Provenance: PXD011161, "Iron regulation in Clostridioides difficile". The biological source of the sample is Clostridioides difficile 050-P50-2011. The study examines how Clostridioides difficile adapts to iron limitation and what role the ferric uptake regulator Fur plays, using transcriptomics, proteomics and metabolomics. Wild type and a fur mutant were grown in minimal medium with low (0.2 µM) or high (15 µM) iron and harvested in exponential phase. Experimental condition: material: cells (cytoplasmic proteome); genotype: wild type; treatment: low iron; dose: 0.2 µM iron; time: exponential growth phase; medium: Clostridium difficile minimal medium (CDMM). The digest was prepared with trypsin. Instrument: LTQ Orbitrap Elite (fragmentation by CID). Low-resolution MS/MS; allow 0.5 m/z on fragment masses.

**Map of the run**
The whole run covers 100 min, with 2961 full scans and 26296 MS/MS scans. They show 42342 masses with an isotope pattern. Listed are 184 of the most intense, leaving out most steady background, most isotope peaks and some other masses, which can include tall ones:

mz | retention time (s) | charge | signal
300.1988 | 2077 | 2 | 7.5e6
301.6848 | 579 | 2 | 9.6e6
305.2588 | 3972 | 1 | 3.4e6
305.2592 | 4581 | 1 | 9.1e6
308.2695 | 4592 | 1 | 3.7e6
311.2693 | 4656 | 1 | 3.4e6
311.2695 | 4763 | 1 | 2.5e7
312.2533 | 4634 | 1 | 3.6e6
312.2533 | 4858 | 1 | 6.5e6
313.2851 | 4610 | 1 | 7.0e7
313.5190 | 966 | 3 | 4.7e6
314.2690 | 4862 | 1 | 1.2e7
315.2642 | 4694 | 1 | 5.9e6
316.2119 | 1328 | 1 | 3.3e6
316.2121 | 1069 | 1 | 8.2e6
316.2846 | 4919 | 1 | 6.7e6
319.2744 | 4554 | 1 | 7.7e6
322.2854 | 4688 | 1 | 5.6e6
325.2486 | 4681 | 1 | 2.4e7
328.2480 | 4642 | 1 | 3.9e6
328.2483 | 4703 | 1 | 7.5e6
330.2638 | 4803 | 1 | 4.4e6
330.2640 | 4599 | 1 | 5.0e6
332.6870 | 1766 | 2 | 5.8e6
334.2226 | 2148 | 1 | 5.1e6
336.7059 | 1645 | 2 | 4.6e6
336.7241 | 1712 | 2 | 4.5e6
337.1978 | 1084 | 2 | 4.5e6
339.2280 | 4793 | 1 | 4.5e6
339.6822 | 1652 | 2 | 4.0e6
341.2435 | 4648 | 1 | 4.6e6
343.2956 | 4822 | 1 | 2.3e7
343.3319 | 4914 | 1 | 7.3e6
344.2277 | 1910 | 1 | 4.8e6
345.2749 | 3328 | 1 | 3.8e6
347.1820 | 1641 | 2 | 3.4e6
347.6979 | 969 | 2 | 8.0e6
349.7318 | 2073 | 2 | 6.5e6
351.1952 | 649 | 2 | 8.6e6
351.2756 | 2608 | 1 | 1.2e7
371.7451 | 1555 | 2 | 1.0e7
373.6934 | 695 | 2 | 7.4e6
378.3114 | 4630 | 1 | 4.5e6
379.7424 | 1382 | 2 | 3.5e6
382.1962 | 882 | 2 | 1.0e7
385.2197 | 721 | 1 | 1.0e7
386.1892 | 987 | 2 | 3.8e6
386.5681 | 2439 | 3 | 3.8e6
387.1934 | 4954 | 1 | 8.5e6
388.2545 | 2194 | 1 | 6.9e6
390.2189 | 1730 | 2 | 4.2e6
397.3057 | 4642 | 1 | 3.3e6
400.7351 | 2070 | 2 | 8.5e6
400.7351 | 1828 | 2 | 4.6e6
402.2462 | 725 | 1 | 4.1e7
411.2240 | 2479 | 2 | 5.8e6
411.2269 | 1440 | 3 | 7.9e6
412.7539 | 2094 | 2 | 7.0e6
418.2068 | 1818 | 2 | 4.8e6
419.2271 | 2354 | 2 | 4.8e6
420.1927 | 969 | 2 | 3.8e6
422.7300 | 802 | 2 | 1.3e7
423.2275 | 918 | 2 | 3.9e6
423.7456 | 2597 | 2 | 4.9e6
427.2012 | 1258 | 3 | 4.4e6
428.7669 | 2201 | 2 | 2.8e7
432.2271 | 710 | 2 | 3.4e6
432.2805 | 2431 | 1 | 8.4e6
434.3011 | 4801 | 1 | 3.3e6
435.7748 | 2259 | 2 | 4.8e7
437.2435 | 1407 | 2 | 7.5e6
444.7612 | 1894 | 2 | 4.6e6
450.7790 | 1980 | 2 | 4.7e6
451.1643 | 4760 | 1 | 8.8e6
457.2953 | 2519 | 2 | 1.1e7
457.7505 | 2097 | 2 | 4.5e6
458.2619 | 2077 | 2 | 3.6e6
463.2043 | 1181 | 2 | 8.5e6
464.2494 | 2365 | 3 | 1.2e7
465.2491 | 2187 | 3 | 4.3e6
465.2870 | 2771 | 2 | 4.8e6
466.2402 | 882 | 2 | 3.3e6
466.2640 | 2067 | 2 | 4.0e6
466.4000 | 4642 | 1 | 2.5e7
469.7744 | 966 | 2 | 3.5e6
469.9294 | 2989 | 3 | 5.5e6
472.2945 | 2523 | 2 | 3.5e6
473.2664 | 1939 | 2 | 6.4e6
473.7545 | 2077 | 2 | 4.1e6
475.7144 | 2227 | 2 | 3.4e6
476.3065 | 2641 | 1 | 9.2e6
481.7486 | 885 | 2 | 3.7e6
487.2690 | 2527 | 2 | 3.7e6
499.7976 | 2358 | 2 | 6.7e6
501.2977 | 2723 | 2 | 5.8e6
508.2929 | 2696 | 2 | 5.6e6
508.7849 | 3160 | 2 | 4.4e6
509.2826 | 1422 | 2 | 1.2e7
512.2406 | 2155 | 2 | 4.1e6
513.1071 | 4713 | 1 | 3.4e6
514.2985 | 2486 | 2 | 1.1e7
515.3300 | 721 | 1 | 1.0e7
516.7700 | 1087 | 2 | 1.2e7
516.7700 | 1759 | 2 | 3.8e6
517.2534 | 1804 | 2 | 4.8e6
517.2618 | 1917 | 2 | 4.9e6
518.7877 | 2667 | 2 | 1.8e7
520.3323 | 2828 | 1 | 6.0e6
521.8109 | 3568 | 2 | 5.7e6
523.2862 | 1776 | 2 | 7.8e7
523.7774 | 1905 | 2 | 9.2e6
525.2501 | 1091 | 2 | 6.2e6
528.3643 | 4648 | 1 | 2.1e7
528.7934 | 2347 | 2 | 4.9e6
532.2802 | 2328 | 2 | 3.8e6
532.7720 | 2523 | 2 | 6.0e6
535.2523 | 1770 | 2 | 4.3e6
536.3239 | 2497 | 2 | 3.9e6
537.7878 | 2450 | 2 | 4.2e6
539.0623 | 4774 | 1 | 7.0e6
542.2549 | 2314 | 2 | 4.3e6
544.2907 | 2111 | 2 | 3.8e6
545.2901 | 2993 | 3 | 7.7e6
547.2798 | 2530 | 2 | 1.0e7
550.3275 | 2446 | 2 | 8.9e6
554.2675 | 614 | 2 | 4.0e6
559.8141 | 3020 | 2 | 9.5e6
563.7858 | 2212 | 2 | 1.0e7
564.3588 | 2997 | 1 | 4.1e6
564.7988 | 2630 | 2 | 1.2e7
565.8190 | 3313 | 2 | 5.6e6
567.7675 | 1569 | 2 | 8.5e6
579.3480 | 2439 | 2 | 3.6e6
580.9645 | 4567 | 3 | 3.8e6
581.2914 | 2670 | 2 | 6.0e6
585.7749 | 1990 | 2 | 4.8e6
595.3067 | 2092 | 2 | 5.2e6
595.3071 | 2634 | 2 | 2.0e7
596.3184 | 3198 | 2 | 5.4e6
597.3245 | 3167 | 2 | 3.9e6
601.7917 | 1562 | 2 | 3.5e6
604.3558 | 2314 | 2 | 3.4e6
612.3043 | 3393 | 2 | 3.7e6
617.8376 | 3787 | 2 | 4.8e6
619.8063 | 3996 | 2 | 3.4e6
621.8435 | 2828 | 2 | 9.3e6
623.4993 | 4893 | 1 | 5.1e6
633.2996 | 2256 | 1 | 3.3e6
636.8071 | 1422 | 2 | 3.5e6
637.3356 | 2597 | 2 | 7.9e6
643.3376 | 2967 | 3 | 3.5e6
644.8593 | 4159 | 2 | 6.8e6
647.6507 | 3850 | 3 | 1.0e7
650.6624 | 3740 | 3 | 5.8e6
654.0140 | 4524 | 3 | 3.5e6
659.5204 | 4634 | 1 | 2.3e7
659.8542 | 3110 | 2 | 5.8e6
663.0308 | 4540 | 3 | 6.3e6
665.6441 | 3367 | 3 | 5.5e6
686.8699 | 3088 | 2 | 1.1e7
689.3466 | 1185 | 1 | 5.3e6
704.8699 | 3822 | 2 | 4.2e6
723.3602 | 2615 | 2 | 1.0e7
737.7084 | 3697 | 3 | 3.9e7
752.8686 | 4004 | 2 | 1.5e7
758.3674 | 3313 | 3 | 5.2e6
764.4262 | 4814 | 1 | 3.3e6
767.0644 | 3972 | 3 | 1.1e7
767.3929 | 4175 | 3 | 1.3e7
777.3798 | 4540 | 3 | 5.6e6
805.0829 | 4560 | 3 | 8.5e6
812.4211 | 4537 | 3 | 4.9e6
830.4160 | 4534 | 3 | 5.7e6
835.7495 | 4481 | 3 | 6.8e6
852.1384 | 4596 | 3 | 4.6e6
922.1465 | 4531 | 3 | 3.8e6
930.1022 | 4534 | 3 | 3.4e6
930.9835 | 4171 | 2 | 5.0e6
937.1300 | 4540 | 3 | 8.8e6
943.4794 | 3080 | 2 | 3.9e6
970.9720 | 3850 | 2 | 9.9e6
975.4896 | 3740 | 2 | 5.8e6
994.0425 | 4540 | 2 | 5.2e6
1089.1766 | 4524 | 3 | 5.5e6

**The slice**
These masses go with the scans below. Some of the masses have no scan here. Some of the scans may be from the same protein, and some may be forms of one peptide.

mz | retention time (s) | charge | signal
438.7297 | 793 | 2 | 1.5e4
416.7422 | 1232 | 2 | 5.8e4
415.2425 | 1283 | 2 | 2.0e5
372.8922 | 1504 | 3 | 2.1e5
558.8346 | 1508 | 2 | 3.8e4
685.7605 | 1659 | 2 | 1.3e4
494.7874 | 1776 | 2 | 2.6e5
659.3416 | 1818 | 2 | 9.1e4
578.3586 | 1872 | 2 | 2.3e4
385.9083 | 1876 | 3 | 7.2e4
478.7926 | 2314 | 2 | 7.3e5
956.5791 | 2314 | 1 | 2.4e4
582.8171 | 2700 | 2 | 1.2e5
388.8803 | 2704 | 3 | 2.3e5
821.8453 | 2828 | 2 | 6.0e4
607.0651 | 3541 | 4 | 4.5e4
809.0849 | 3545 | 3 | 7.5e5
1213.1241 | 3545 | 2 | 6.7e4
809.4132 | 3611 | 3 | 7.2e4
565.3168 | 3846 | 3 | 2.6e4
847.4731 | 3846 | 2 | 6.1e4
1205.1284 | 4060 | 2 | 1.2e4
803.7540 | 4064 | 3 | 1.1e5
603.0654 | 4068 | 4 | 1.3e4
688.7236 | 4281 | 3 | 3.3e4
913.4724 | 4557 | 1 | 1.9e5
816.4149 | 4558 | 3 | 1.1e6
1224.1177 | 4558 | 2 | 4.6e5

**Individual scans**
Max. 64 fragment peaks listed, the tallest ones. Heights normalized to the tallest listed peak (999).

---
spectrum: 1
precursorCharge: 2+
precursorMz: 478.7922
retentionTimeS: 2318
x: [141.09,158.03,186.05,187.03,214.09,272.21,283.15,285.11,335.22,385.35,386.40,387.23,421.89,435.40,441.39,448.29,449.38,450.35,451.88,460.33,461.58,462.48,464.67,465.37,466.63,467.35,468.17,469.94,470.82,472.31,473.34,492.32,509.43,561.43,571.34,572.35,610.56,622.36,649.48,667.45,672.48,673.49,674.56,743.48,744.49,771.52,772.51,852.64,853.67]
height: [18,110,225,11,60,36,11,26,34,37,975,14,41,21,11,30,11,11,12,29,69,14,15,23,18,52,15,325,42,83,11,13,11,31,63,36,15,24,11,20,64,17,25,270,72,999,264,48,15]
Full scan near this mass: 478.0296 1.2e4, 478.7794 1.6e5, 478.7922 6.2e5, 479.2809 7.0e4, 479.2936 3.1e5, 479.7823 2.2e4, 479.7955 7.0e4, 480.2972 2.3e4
Top hit: NAPILLTSK [very strong, 99%]
Interpreted peaks:
y7: 771.52
y7^2+: 386.40
p-H2O^2+: 469.94
y7 isotope: 772.51
b2: 186.05
a2: 158.03
y8^2+: 421.89
y5-H2O^2+: 272.21
y3: 335.22
y5: 561.43
y4: 448.29
y6: 674.56
b6: 622.36
y4 isotope: 449.38

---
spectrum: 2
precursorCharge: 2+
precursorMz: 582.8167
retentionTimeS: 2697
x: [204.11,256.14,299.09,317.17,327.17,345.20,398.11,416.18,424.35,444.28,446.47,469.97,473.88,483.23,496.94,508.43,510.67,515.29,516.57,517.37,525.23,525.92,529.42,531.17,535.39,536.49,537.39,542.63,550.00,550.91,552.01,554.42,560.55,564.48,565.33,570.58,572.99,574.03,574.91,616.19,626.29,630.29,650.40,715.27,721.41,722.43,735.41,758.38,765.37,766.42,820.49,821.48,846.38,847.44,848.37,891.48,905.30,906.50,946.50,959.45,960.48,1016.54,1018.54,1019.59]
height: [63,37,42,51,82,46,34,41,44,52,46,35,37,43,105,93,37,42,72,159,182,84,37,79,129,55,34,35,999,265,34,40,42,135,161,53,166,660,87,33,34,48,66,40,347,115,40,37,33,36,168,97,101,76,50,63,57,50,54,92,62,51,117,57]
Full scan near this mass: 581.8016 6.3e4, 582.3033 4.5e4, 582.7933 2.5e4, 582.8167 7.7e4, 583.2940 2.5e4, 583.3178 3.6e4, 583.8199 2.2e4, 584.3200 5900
Top hit: N(+0.98)GTAVADKFIK [very strong, 99%]
Interpreted peaks:
p-H2O^2+: 574.03
y6: 721.41
y10^2+: 525.23
y7: 820.49
y4-H2O: 517.37
y4: 535.39
b10: 1018.54
y6 isotope: 722.43
y9^2+: 496.94
y7 isotope: 821.48
b4-H2O: 327.17
y5: 650.40
y8: 891.48
b10 isotope: 1019.59
y4 isotope: 536.49
b5: 444.28
a4: 317.17
b7: 630.29
b4: 345.20
b6: 515.29
a5: 416.18
b3-H2O: 256.14
b8: 758.38

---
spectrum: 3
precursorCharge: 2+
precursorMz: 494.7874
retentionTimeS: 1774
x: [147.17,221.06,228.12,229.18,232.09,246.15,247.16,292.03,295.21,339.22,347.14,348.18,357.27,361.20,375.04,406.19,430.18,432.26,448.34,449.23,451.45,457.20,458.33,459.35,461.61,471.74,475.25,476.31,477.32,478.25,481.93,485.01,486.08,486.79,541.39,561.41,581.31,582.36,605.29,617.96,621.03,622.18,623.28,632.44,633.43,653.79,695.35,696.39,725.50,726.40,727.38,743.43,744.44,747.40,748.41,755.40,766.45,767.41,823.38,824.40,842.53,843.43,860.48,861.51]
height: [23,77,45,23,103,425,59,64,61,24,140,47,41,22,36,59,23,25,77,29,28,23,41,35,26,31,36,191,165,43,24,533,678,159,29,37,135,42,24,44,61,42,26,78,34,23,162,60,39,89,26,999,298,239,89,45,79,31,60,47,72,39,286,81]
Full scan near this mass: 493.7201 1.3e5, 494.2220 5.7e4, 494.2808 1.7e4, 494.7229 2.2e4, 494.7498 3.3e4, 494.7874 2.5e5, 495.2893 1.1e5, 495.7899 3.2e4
Top hit: KLDAISDVK [very strong, 99%]
Interpreted peaks:
b7: 743.43
p-H2O^2+: 486.08
y2: 246.15
b7 isotope: 744.44
y8: 860.48
y7: 747.40
y7 isotope: 748.41
b7-NH3: 726.40
y8 isotope: 861.51
y6: 632.44
y4: 448.34
b3: 357.27
b7-H2O: 725.50
y5: 561.41
y6 isotope: 633.43
b5: 541.39
y4 isotope: 449.23
b7-NH3 isotope: 727.38
b3-H2O: 339.22
y1: 147.17
y3: 361.20

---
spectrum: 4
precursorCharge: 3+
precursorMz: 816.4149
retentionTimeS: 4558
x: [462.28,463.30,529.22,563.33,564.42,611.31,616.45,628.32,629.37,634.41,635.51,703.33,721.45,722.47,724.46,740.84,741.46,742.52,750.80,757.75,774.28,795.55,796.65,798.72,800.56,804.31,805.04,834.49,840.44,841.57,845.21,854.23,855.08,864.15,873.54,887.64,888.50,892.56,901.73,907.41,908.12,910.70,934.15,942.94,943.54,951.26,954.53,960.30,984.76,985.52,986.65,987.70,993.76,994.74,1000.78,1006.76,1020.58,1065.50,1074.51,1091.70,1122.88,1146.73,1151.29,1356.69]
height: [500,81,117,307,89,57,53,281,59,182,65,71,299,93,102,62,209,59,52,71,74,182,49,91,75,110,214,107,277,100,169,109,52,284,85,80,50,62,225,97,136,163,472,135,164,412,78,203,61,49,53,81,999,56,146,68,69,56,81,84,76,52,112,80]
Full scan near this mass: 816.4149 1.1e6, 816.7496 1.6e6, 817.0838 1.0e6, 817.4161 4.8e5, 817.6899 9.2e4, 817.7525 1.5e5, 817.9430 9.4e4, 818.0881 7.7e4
Top hit: NADEVVIVNDSSIADALSATPFAK [very strong, 99%]
Interpreted peaks:
b20^2+: 993.76
y4: 462.28
b19-H2O^2+: 934.15
y19-H2O^2+: 951.26
y5: 563.33
y7: 721.45
b17^2+: 864.15
b6: 628.32
b8: 840.44
b7: 741.46
y19^2+: 960.30
y16-H2O^2+: 795.55
y6: 634.41
y18^2+: 910.70
b19^2+: 942.94
b5: 529.22
b23^2+: 1151.29
y16^2+: 804.31
y17^2+: 854.23
y8: 834.49
b7-NH3: 724.46
b8 isotope: 841.57
b18^2+: 907.41
y7 isotope: 722.47
y5 isotope: 564.42
y11: 1091.70
y21^2+ or y11-NH3: 1074.51
y4 isotope: 463.30
b13: 1356.69
b9: 954.53
y7-H2O: 703.33
y10: 1020.58
y6 isotope: 635.51
b7 isotope: 742.52
b6 isotope: 629.37
b6-NH3: 611.31
y6-H2O: 616.45

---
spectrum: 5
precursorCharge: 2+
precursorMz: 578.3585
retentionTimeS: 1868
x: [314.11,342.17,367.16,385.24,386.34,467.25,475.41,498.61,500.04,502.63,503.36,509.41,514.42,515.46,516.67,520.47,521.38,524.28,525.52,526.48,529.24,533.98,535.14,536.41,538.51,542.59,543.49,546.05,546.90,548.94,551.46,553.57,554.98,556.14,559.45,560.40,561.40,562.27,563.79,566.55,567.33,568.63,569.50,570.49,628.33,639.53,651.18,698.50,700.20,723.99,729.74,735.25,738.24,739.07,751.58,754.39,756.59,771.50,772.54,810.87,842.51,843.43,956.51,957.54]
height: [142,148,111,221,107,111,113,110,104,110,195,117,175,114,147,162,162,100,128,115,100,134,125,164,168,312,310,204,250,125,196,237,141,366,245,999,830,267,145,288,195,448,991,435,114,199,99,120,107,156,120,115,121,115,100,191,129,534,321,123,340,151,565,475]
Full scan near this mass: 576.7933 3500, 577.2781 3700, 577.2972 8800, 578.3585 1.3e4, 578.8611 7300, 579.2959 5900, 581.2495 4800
Relative to scan 1, this peptide measures about 199.13 Da heavier. Recurring here: that scan's y5 and y7. Moved by the same mass: scan 1's b2 to 385.24 (b4 here).
Top hit: AKNAPILLTSK [strong, 95%]
Interpreted peaks:
p-H2O^2+: 569.50
y5: 561.40
y9: 956.51
y7: 771.50
y8: 842.51
y7 isotope: 772.54
y5 isotope: 562.27
b4: 385.24
y8 isotope: 843.43
b3: 314.11
b4-H2O: 367.16

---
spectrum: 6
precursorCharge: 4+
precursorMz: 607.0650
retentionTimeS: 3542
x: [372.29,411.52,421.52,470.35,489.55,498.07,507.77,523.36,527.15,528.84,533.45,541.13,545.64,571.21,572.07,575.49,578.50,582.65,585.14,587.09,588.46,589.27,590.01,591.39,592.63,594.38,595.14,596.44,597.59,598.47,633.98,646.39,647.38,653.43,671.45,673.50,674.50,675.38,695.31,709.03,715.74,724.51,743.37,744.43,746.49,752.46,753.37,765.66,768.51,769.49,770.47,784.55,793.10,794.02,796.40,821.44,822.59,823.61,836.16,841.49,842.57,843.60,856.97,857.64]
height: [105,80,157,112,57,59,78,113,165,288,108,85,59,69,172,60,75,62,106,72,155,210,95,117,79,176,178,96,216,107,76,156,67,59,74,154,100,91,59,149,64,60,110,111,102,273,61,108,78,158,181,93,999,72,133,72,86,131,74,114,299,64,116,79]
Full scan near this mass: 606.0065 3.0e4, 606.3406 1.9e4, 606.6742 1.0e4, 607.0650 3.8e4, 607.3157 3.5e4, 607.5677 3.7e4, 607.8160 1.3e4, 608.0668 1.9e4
Top hit: GLADAVSVGAPAAQNNM(+15.99)PVILADSK [strong, 90%]
Interpreted peaks:
y15^2+: 793.10
y8: 842.57
b9-H2O: 752.46
b9: 770.47
y6: 646.39
y12^2+: 673.50
y13^2+: 709.03
y17^2+: 856.97
b10: 841.49
y14^2+: 744.43
y5: 533.45
b13^2+: 541.13
y6 isotope: 647.38
y8 isotope: 843.60
b9-H2O isotope: 753.37

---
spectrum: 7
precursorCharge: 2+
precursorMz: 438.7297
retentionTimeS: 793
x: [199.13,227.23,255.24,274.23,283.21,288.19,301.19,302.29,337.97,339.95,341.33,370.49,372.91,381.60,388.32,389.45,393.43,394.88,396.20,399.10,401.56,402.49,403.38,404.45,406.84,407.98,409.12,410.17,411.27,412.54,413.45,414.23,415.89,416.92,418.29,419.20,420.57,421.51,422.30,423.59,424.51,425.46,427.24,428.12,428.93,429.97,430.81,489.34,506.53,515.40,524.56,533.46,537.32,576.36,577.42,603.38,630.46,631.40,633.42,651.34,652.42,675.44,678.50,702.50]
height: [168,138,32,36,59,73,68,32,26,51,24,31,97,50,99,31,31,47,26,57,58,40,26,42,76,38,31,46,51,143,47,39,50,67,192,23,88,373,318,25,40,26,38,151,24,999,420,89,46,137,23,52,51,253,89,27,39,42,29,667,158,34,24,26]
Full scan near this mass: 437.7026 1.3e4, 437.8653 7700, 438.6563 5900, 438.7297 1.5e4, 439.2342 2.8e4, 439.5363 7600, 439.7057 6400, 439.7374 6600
Top hit: GGSVSSQVR [very strong, 99%]
Interpreted peaks:
p-H2O^2+: 429.97
y5: 576.36
b5: 388.32
y7-H2O^2+: 372.91
y4: 489.34
y5 isotope: 577.42
b4: 301.19
b4-H2O: 283.21
y2: 274.23
y6: 675.44
b5 isotope: 389.45
b7: 603.38
b8: 702.50

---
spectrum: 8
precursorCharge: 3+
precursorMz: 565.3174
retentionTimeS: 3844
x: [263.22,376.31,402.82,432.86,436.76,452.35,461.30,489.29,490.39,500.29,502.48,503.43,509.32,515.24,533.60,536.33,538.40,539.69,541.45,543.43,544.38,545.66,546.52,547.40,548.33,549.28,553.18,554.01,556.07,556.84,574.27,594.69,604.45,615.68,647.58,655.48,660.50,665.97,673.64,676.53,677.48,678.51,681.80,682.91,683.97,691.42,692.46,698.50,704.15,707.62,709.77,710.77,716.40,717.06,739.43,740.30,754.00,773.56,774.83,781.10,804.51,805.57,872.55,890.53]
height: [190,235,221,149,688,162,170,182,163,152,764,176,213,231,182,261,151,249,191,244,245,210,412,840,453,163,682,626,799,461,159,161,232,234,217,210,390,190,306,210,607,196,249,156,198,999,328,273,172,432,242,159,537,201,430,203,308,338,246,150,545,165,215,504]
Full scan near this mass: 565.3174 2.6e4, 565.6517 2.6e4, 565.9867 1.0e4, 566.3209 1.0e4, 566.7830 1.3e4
Top hit: VYLIGGTSVLSTNIEK [very strong, 99%]
Interpreted peaks:
y6: 691.42
b10^2+: 502.48
y7: 804.51
y14^2+: 716.40
b9: 890.53
y10^2+ or b5: 546.52
y6 isotope: 692.46
b3: 376.31
y5: 604.45
b2: 263.22
b4: 489.29
y7 isotope: 805.57
y8^2+: 452.35

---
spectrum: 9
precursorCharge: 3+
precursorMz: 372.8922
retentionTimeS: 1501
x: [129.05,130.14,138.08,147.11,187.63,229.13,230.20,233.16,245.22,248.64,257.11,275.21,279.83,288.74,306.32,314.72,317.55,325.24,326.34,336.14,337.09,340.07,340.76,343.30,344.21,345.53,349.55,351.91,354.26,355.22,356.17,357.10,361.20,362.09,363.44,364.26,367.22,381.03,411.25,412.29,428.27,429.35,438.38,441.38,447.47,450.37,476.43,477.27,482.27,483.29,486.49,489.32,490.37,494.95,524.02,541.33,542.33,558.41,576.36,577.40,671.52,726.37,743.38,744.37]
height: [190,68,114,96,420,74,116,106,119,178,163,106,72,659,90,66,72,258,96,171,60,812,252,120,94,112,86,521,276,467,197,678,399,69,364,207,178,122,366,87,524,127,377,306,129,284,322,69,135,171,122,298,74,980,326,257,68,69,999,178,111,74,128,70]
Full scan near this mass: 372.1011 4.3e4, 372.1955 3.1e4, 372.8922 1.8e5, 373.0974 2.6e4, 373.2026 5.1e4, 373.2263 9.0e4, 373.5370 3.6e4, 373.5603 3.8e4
Against scan 3, this peptide measures about 128.09 Da heavier. Recurring here: scan 3's b3, b5, b7 and y1. Shifted by that mass: that scan's y3 to 489.32 (y4 here), y4 to 576.36 (y5 here).
Top hit: KLDAISDVKK [very strong, 99%]
Interpreted peaks:
y5: 576.36
y9^2+: 494.95
b3: 357.10
y5^2+: 288.74
b4: 428.27
y3^2+: 187.63
y8^2+: 438.38
b4-NH3: 411.25
y4: 489.32
b5: 541.33
y5 isotope: 577.40
p-H2O^3+: 367.22
b7: 743.38
b4 isotope: 429.35
y7^2+: 381.03
y4^2+: 245.22
y2^2+: 138.08
y6^2+: 345.53
y2: 275.21
y1: 147.11
b4-NH3 isotope: 412.29
b7-NH3: 726.37
y4 isotope: 490.37
y5-H2O^2+: 279.83
b7 isotope: 744.37
y5-H2O: 558.41
b5 isotope: 542.33
b6^2+: 314.72

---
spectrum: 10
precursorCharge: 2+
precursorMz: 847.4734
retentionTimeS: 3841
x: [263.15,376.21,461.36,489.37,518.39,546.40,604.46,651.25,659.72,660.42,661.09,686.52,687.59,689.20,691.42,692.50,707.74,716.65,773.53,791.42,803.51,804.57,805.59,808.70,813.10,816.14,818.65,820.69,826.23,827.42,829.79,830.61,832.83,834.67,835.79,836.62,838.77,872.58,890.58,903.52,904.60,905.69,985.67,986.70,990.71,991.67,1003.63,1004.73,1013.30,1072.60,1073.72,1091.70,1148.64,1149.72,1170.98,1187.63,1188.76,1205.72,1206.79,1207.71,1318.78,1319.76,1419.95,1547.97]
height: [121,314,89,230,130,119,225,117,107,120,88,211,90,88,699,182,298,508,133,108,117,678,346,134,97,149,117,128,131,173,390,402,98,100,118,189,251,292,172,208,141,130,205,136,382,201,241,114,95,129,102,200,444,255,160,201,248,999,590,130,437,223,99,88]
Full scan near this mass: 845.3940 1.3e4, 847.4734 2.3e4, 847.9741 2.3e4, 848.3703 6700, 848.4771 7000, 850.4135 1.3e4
Same neutral mass as scan 8, at another charge and at about the same time. Recurring here: that scan's b2, b3, b4, b9, y5, y6, y7 and y14^2+.
Top hit: VYLIGGTSVLSTNIEK [very strong, 99%]
Interpreted peaks:
y12: 1205.72
y6: 691.42
y7: 804.57
y12 isotope: 1206.79
y14^2+: 716.65
y11: 1148.64
y13: 1318.78
y9: 990.71
y7 isotope: 805.59
b3: 376.21
b9-H2O: 872.58
y11 isotope: 1149.72
p-H2O^2+: 838.77
b10: 1003.63
b4: 489.37
y5: 604.46
y13 isotope: 1319.76
b7-H2O: 686.52
y8: 903.52
b10-H2O: 985.67
y12-H2O: 1187.63
y9 isotope: 991.67
y10: 1091.70
y6 isotope: 692.50
b9: 890.58
y8 isotope: 904.60
b10-H2O isotope: 986.70
b8-H2O: 773.53
a5: 518.39
b11-H2O: 1072.60
b2: 263.15
b5: 546.40
b10 isotope: 1004.73
b8: 791.42
b11-H2O isotope: 1073.72
b7-H2O isotope: 687.59
a4: 461.36
b15: 1547.97

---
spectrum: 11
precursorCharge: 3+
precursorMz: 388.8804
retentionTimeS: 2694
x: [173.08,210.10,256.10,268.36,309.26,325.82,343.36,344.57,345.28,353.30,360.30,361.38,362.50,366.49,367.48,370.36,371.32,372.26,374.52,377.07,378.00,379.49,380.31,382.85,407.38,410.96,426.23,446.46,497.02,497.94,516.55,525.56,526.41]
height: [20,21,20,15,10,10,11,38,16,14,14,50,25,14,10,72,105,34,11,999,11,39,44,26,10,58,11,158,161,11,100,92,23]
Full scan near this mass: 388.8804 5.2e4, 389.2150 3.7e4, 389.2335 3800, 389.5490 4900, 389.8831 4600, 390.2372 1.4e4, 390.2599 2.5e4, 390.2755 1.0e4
Top hit: N(+0.98)GTAVADKFIK [very strong, 98%]
Interpreted peaks:
y9^2+: 497.02
y8^2+: 446.46
y10-H2O^2+: 516.55
y10^2+: 525.56
y7^2+: 410.96
y6^2+: 361.38
b3-H2O: 256.10
b2: 173.08

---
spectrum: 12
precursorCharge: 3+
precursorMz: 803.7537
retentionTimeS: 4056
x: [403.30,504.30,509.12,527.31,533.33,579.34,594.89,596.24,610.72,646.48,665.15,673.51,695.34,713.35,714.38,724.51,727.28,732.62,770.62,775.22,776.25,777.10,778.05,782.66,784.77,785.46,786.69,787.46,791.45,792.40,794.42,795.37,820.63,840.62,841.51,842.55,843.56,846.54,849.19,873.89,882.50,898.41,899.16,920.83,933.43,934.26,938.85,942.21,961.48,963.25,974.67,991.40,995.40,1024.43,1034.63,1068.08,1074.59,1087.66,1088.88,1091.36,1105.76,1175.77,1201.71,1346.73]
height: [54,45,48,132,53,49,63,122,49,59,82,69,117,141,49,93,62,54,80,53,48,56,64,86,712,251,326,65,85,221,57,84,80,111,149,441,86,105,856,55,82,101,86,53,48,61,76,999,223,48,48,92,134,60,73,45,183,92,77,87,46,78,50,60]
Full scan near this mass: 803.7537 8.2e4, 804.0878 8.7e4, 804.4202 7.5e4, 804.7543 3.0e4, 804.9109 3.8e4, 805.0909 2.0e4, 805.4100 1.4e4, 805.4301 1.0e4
Compared with scan 6, the neutral mass is about 15.99 Da lighter. The peaks in common include scan 6's b10, y5, y6 and y8. Moved by the same mass, divided by the ion's charge: that scan's y17^2+ to 849.19.
Top hit: GLADAVSVGAPAAQNNMPVILADSK [very strong, 99%]
Interpreted peaks:
y19^2+: 942.21
y17^2+: 849.19
b17^2+ or y15^2+: 784.77
y8: 842.55
b10: 841.51
b8: 713.35
b21^2+: 995.40
b6: 527.31
b8-H2O: 695.34
y18^2+: 898.41
y20^2+: 991.40
y10: 1087.66
y8 isotope: 843.56
b19^2+: 882.50
y16^2+: 820.63
y6: 646.48
y4-NH3: 403.30
y5: 533.33
y11: 1201.71
b8 isotope: 714.38

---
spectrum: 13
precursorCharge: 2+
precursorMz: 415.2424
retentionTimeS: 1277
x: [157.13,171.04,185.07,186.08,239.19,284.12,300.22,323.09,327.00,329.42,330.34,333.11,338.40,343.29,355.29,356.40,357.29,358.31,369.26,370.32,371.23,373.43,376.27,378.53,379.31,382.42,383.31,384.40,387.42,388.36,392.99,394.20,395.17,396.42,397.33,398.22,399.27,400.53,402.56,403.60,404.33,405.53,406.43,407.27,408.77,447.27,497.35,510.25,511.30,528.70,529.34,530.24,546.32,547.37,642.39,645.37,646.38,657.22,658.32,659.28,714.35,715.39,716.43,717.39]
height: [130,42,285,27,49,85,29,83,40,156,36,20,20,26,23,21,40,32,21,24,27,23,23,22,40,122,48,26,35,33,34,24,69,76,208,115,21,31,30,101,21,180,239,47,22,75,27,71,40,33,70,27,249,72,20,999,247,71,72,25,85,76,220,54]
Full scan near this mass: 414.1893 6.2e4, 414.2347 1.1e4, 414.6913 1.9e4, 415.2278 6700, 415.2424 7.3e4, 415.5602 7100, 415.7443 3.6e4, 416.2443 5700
Top hit: IAVVNGEK [very strong, 98%]
Interpreted peaks:
y6: 645.37
b2: 185.07
y5: 546.32
y6 isotope: 646.38
p-H2O^2+: 406.43
y7: 716.43
a2: 157.13
b3: 284.12
y4: 447.27
y5 isotope: 547.37
y7 isotope: 717.39
b4: 383.31
b5: 497.35
y3: 333.11

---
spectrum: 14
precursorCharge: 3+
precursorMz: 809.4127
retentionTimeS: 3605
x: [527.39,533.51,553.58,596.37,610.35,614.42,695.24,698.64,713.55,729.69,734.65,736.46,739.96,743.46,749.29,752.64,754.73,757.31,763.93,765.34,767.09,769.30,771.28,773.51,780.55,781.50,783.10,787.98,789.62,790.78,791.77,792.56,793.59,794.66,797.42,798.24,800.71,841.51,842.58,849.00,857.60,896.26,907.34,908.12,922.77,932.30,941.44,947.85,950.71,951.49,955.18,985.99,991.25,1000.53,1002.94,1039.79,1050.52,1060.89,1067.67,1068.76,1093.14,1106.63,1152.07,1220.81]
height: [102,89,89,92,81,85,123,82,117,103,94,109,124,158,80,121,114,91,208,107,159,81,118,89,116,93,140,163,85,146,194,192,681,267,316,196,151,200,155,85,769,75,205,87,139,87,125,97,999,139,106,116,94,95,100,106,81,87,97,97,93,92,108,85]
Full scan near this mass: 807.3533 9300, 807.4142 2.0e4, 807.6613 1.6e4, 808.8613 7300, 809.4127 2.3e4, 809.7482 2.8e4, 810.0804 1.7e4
Top hit: GLADAVSVGAPAAQNN(+0.98)M(+15.99)PVILADSK [weak, 40%] or GLADAVSVGAPAAQN(+0.98)NM(+15.99)PVILADSK [very weak, 35%] or GLADAVSVGAPAAQ(+0.98)NNM(+15.99)PVILADSK [very weak, 10%]
The peaks do not settle the modification site.
Interpreted peaks for the leading candidate:
y19^2+: 950.71
y17^2+: 857.60
y15^2+: 793.59
b10 or b18^2+: 841.51
b22^2+: 1039.79
b6: 527.39
y22^2+: 1093.14
b7: 614.42

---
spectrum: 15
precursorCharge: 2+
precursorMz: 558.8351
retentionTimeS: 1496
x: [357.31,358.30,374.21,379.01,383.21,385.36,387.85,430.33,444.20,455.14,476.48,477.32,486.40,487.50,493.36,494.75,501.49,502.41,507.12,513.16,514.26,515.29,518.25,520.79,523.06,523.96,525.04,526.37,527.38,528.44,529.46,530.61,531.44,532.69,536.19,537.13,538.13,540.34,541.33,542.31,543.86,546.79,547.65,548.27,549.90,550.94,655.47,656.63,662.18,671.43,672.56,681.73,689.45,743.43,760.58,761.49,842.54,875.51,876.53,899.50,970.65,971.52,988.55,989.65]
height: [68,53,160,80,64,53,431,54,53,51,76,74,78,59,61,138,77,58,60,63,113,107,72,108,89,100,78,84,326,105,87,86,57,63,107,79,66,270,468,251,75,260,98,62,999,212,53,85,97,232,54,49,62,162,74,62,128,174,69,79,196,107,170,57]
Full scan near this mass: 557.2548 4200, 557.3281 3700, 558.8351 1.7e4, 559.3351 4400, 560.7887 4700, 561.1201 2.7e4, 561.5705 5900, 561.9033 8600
Same neutral mass as scan 9, at another charge and at about the same time. The peaks in common include that scan's b5, b7 and y9^2+.
Top hit: KLDAISDVKK [very strong, 99%]
Interpreted peaks:
p-H2O^2+: 549.90
b5: 541.33
y6-H2O: 671.43
b9: 970.65
y8: 875.51
y9: 988.55
b7: 743.43
y3: 374.21
y9^2+: 494.75
b8: 842.54
y7: 760.58
y8 isotope: 876.53
y6: 689.45
y9 isotope: 989.65
y6-H2O isotope: 672.56

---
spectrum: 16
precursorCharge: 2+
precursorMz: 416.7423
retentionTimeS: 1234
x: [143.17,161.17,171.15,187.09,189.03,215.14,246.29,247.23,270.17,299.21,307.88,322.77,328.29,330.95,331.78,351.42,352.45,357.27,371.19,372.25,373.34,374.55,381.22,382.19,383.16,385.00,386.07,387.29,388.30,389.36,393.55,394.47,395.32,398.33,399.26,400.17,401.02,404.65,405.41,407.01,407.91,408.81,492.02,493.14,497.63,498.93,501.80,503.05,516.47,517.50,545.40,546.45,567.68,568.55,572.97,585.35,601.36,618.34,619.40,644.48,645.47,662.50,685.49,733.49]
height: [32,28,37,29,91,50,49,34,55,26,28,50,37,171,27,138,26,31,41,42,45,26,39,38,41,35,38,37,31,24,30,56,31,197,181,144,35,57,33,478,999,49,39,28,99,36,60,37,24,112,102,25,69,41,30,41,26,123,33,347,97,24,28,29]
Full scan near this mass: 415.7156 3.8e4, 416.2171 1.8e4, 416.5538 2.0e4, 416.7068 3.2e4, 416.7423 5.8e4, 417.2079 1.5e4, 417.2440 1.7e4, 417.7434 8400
Top hit: STVEVVAK [weak, 50%] or none of these [weak, 50%]
Interpreted peaks:
p-H2O^2+: 407.91
y6: 644.48
y4-H2O: 398.33
y5: 545.40
y6 isotope: 645.47
b2: 189.03
b3-H2O: 270.17
b2-H2O: 171.15
a2: 161.17
y5 isotope: 546.45
b5: 516.47

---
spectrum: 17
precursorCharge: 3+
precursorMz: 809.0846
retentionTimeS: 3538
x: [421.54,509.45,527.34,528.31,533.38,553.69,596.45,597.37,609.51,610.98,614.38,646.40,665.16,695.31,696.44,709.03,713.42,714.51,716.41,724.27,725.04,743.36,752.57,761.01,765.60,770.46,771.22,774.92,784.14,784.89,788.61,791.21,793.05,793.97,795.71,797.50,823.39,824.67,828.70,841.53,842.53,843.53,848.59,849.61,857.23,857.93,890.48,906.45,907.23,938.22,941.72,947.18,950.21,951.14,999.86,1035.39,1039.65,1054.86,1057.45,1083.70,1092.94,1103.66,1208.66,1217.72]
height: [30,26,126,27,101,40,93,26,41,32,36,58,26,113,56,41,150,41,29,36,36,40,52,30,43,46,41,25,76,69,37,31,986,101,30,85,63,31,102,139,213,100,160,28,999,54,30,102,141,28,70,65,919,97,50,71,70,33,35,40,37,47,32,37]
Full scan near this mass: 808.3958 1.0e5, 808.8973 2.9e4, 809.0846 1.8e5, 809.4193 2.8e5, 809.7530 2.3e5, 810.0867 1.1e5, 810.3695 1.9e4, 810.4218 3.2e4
The same neutral mass as scan 6, in a different charge state and at about the same time. Shared peaks include that scan's b9, b10, y5, y6, y8, y13^2+, y15^2+ and y17^2+.
Top hit: GLADAVSVGAPAAQNNM(+15.99)PVILADSK [very strong, 99%]
Interpreted peaks:
y17^2+: 857.23
y15^2+: 793.05
y19^2+: 950.21
y8: 842.53
b8: 713.42
b10: 841.53
b6: 527.34
y16^2+: 828.70
y18^2+: 906.45
y5: 533.38
y8 isotope: 843.53
y6: 646.40
y10: 1103.66
b9: 770.46
b8 isotope: 714.51
y13^2+: 709.03
y11: 1217.72
b7: 614.38
b14: 1208.66
b19^2+: 890.48
b6 isotope: 528.31

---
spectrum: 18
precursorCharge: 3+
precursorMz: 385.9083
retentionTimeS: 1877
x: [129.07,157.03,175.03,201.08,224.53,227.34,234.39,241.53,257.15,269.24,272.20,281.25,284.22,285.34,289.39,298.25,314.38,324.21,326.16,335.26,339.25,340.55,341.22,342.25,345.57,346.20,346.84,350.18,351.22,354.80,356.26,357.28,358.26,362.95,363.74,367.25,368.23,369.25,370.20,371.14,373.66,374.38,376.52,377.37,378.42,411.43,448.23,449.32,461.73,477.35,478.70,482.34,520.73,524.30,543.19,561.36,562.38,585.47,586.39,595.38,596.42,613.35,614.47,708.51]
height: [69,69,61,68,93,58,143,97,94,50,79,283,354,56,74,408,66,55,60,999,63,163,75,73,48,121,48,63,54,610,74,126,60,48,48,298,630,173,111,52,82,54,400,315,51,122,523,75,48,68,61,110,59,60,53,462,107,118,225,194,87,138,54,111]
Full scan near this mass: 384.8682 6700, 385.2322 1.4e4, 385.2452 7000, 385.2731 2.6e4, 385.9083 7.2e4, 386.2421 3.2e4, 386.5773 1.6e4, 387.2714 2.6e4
Against scan 1, the neutral mass is about 199.13 Da heavier. Shared peaks include scan 1's y3, y4 and y5.
Top hit: AKNAPILLTSK [very strong, 99%]
Interpreted peaks:
y3: 335.26
b4-NH3: 368.23
b7^2+: 354.80
y4: 448.23
y5: 561.36
b6^2+: 298.25
b4-H2O: 367.25
y5^2+: 281.25
b6: 595.38
b4-NH3 isotope: 369.25
a4: 357.28
b8^2+: 411.43
b7: 708.51
b5: 482.34
y5 isotope: 562.38
b6 isotope: 596.42
y4 isotope: 449.32
b3: 314.38

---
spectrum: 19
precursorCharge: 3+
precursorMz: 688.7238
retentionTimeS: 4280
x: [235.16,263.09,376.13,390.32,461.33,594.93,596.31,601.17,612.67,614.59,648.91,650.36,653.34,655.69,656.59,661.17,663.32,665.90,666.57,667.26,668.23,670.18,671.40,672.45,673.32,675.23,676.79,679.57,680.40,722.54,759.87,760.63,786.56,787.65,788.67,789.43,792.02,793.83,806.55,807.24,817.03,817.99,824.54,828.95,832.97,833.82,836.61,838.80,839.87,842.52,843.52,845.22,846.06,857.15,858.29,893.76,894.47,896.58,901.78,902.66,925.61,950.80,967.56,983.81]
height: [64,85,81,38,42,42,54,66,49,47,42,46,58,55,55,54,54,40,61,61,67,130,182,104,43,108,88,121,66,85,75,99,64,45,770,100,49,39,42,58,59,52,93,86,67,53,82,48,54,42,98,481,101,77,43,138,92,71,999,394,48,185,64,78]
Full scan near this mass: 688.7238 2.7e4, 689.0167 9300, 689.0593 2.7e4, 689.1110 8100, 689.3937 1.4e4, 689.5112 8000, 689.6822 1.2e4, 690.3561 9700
Compared with scan 10, the neutral mass is about 370.22 Da heavier. The peaks in common include that scan's b2 and b3. Moved by the same mass, divided by the ion's charge: scan 10's y14^2+ to 901.78 (y17^2+ here).
Top hit: VYLIGGTSVLSTNIEKEIK [moderate, 65%] or none of these [very weak, 35%]
Interpreted peaks:
y17^2+: 901.78
y15^2+: 788.67
y16^2+: 845.22
b18-H2O^2+: 950.80
b17-NH3^2+ or b17-H2O^2+: 894.47
y13-H2O^2+: 722.54
b2: 263.09
b3: 376.13
a2: 235.16

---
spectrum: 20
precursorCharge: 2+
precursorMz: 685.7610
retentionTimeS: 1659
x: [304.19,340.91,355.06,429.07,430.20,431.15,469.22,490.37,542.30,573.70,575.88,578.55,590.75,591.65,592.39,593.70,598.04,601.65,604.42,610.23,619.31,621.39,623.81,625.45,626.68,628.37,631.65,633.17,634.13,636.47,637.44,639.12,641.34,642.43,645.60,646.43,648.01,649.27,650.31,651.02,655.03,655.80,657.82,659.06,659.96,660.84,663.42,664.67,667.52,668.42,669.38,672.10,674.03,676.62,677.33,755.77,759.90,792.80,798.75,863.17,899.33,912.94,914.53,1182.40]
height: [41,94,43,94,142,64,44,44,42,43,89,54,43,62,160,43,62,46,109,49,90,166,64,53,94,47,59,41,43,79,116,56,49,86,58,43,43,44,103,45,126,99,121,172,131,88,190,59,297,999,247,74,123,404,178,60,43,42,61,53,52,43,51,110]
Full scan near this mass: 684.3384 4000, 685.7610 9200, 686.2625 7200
Top hit: no reliable match

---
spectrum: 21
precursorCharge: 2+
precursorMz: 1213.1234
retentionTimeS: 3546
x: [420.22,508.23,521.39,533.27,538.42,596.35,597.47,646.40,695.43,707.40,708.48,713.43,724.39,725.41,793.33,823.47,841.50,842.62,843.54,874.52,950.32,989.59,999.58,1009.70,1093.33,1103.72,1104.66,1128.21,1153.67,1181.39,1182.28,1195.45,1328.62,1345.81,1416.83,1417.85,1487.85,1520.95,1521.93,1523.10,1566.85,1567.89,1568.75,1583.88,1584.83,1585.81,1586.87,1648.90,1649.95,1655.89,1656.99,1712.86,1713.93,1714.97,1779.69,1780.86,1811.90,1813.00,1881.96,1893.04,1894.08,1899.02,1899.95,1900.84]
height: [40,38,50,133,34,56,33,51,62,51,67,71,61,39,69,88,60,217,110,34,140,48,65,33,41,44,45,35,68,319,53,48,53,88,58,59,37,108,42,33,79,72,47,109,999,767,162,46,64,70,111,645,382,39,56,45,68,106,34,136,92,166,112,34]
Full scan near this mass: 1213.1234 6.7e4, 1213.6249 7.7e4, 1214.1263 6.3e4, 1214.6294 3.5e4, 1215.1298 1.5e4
Same neutral mass as scan 17, at another charge and at about the same time. Shared peaks include that scan's b8, b10, y5, y6, y8, y10 and y19^2+.
Top hit: GLADAVSVGAPAAQNNM(+15.99)PVILADSK [very strong, 99%]
Interpreted peaks:
y15: 1584.83
y15 isotope: 1585.81
y17: 1712.86
y17 isotope: 1713.93
y8: 842.62
y19: 1899.02
y19^2+: 950.32
b20: 1893.04
y5: 533.27
y19 isotope: 1899.95
y8 isotope: 843.54
b17: 1583.88
b20 isotope: 1894.08
b10-H2O: 823.47
y12: 1345.81
b8: 713.43
y16: 1655.89
y18: 1811.90
y20^2+: 999.58
b8-H2O: 695.43
b10: 841.50
y13 isotope: 1417.85
y13: 1416.83
b7-H2O: 596.35
y12-NH3: 1328.62
y6: 646.40
y9: 989.59
y10: 1103.72
y4: 420.22
y14: 1487.85
y23^2+: 1128.21
y19-NH3: 1881.96
b12: 1009.70

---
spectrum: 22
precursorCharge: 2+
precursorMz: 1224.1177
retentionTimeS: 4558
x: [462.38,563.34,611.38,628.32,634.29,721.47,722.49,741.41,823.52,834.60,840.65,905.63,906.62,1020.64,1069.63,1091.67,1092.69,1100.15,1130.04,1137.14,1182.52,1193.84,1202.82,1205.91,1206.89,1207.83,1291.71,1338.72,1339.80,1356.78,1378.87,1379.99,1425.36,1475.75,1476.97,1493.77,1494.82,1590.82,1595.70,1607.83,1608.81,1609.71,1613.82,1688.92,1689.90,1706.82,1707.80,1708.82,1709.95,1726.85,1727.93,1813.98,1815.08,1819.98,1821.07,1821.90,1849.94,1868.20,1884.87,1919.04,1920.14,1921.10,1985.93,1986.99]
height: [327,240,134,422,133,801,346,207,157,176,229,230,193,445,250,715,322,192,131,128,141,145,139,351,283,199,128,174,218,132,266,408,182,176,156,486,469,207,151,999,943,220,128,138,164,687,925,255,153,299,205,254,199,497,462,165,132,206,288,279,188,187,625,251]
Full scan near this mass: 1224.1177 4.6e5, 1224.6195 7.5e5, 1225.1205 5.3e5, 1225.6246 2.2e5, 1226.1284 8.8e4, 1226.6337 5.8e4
The same neutral mass as scan 4, in a different charge state and at about the same time. Recurring here: that scan's b13, y4, y5, y6, y7, y8, y10 and y11.
Top hit: NADEVVIVNDSSIADALSATPFAK [very strong, 99%]
Interpreted peaks:
y16: 1607.83
y16 isotope: 1608.81
y7: 721.47
y11: 1091.67
y17: 1706.82
b20: 1985.93
y18: 1819.98
y15: 1493.77
y15 isotope: 1494.82
y18 isotope: 1821.07
y10: 1020.64
b6: 628.32
y7 isotope: 722.49
y4: 462.38
y11 isotope: 1092.69
b17: 1726.85
b19: 1884.87
y19: 1919.04
y14: 1378.87
b18: 1813.98
b20 isotope: 1986.99
b10: 1069.63
y5: 563.34
y9: 905.63
b8: 840.65
b13-NH3: 1339.80
b7: 741.41
y16-NH3: 1590.82
b17 isotope: 1727.93
b18 isotope: 1815.08
y19 isotope: 1920.14
y8: 834.60
y15-H2O: 1475.75
b13-H2O: 1338.72
y17-NH3: 1689.90
b8-NH3: 823.52
b16-H2O: 1595.70
y17-H2O: 1688.92
b6-NH3: 611.38
y6: 634.29
b13: 1356.78
y13: 1291.71
b16: 1613.82

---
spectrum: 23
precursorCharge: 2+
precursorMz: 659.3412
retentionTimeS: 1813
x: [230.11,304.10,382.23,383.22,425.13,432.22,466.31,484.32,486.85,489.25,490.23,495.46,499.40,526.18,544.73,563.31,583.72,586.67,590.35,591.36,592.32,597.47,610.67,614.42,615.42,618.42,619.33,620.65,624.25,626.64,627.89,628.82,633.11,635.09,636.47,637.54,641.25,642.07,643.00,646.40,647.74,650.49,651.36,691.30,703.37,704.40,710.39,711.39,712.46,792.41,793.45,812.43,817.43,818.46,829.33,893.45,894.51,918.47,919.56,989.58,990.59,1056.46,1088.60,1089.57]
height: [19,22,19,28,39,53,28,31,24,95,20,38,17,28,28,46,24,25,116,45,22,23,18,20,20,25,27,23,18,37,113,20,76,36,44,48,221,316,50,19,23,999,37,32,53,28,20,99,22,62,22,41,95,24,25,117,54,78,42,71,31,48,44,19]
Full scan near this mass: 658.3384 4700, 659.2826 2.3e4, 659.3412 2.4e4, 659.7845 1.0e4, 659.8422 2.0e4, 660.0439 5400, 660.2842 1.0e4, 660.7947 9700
Top hit: QTVATNLTGQER [very strong, 99%]
Interpreted peaks:
p-H2O^2+: 650.49
y5: 590.35
b7-NH3: 711.39
y7: 817.43
y4: 489.25
y8: 918.47
y9: 989.58
y6: 703.37
y3: 432.22
y5 isotope: 591.36
y10: 1088.60
y8 isotope: 919.56
b8-NH3: 812.43
b5-NH3: 484.32
y9 isotope: 990.59
b4-NH3: 383.22
y6 isotope: 704.40
y7 isotope: 818.46
y2: 304.10
b7-NH3 isotope: 712.46
b7-H2O: 710.39
y4 isotope: 490.23
y10 isotope: 1089.57
b4-H2O: 382.23
b2: 230.11

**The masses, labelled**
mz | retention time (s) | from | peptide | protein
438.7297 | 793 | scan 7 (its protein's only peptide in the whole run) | GGSVSSQVR | iorB (rests on one peptide)
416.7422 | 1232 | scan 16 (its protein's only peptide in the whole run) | STVEVVAK (only a guess) | ptsH, if the peptide is right (rests on one peptide)
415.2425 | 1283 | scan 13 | IAVVNGEK | cwpV
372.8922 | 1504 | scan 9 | KLDAISDVKK | cwpV
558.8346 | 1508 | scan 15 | KLDAISDVKK | cwpV
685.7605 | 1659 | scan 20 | unknown | -
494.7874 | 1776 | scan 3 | KLDAISDVK | cwpV
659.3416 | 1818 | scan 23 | QTVATNLTGQER | cwpV
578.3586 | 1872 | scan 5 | AKNAPILLTSK | cwpV
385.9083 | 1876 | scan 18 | AKNAPILLTSK | cwpV
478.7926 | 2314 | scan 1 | NAPILLTSK | cwpV
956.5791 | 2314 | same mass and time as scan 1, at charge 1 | NAPILLTSK | cwpV
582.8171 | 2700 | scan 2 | N(+0.98)GTAVADKFIK | cwpV
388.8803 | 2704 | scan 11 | N(+0.98)GTAVADKFIK | cwpV
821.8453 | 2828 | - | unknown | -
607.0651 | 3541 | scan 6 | GLADAVSVGAPAAQNNM(+15.99)PVILADSK | cwpV
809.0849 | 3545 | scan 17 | GLADAVSVGAPAAQNNM(+15.99)PVILADSK | cwpV
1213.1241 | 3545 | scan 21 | GLADAVSVGAPAAQNNM(+15.99)PVILADSK | cwpV
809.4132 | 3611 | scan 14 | GLADAVSVGAPAAQNN(+0.98)M(+15.99)PVILADSK (site uncertain) | cwpV
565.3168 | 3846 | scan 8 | VYLIGGTSVLSTNIEK | cwpV
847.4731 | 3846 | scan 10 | VYLIGGTSVLSTNIEK | cwpV
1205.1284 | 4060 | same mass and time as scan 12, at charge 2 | GLADAVSVGAPAAQNNMPVILADSK | cwpV
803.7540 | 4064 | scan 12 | GLADAVSVGAPAAQNNMPVILADSK | cwpV
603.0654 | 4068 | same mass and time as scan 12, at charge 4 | GLADAVSVGAPAAQNNMPVILADSK | cwpV
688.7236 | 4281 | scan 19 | VYLIGGTSVLSTNIEKEIK (uncertain) | cwpV, if the peptide is right
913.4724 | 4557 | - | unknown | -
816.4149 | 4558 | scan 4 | NADEVVIVNDSSIADALSATPFAK | cwpV
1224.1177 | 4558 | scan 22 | NADEVVIVNDSSIADALSATPFAK | cwpV

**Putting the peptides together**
- Scans 1, 2, 3, 4, 5, 6, 8, 9, 10, 11, 12, 13, 14, 15, 17, 18, 21, 22 and 23: 10 peptides of Hemagglutinin/adhesin cwpV (cwpV, Q188W0). These scans cover residues 28-39, 53-87, 106-121 and 148-201 of its 1622 residues. Scan 19 may belong here too.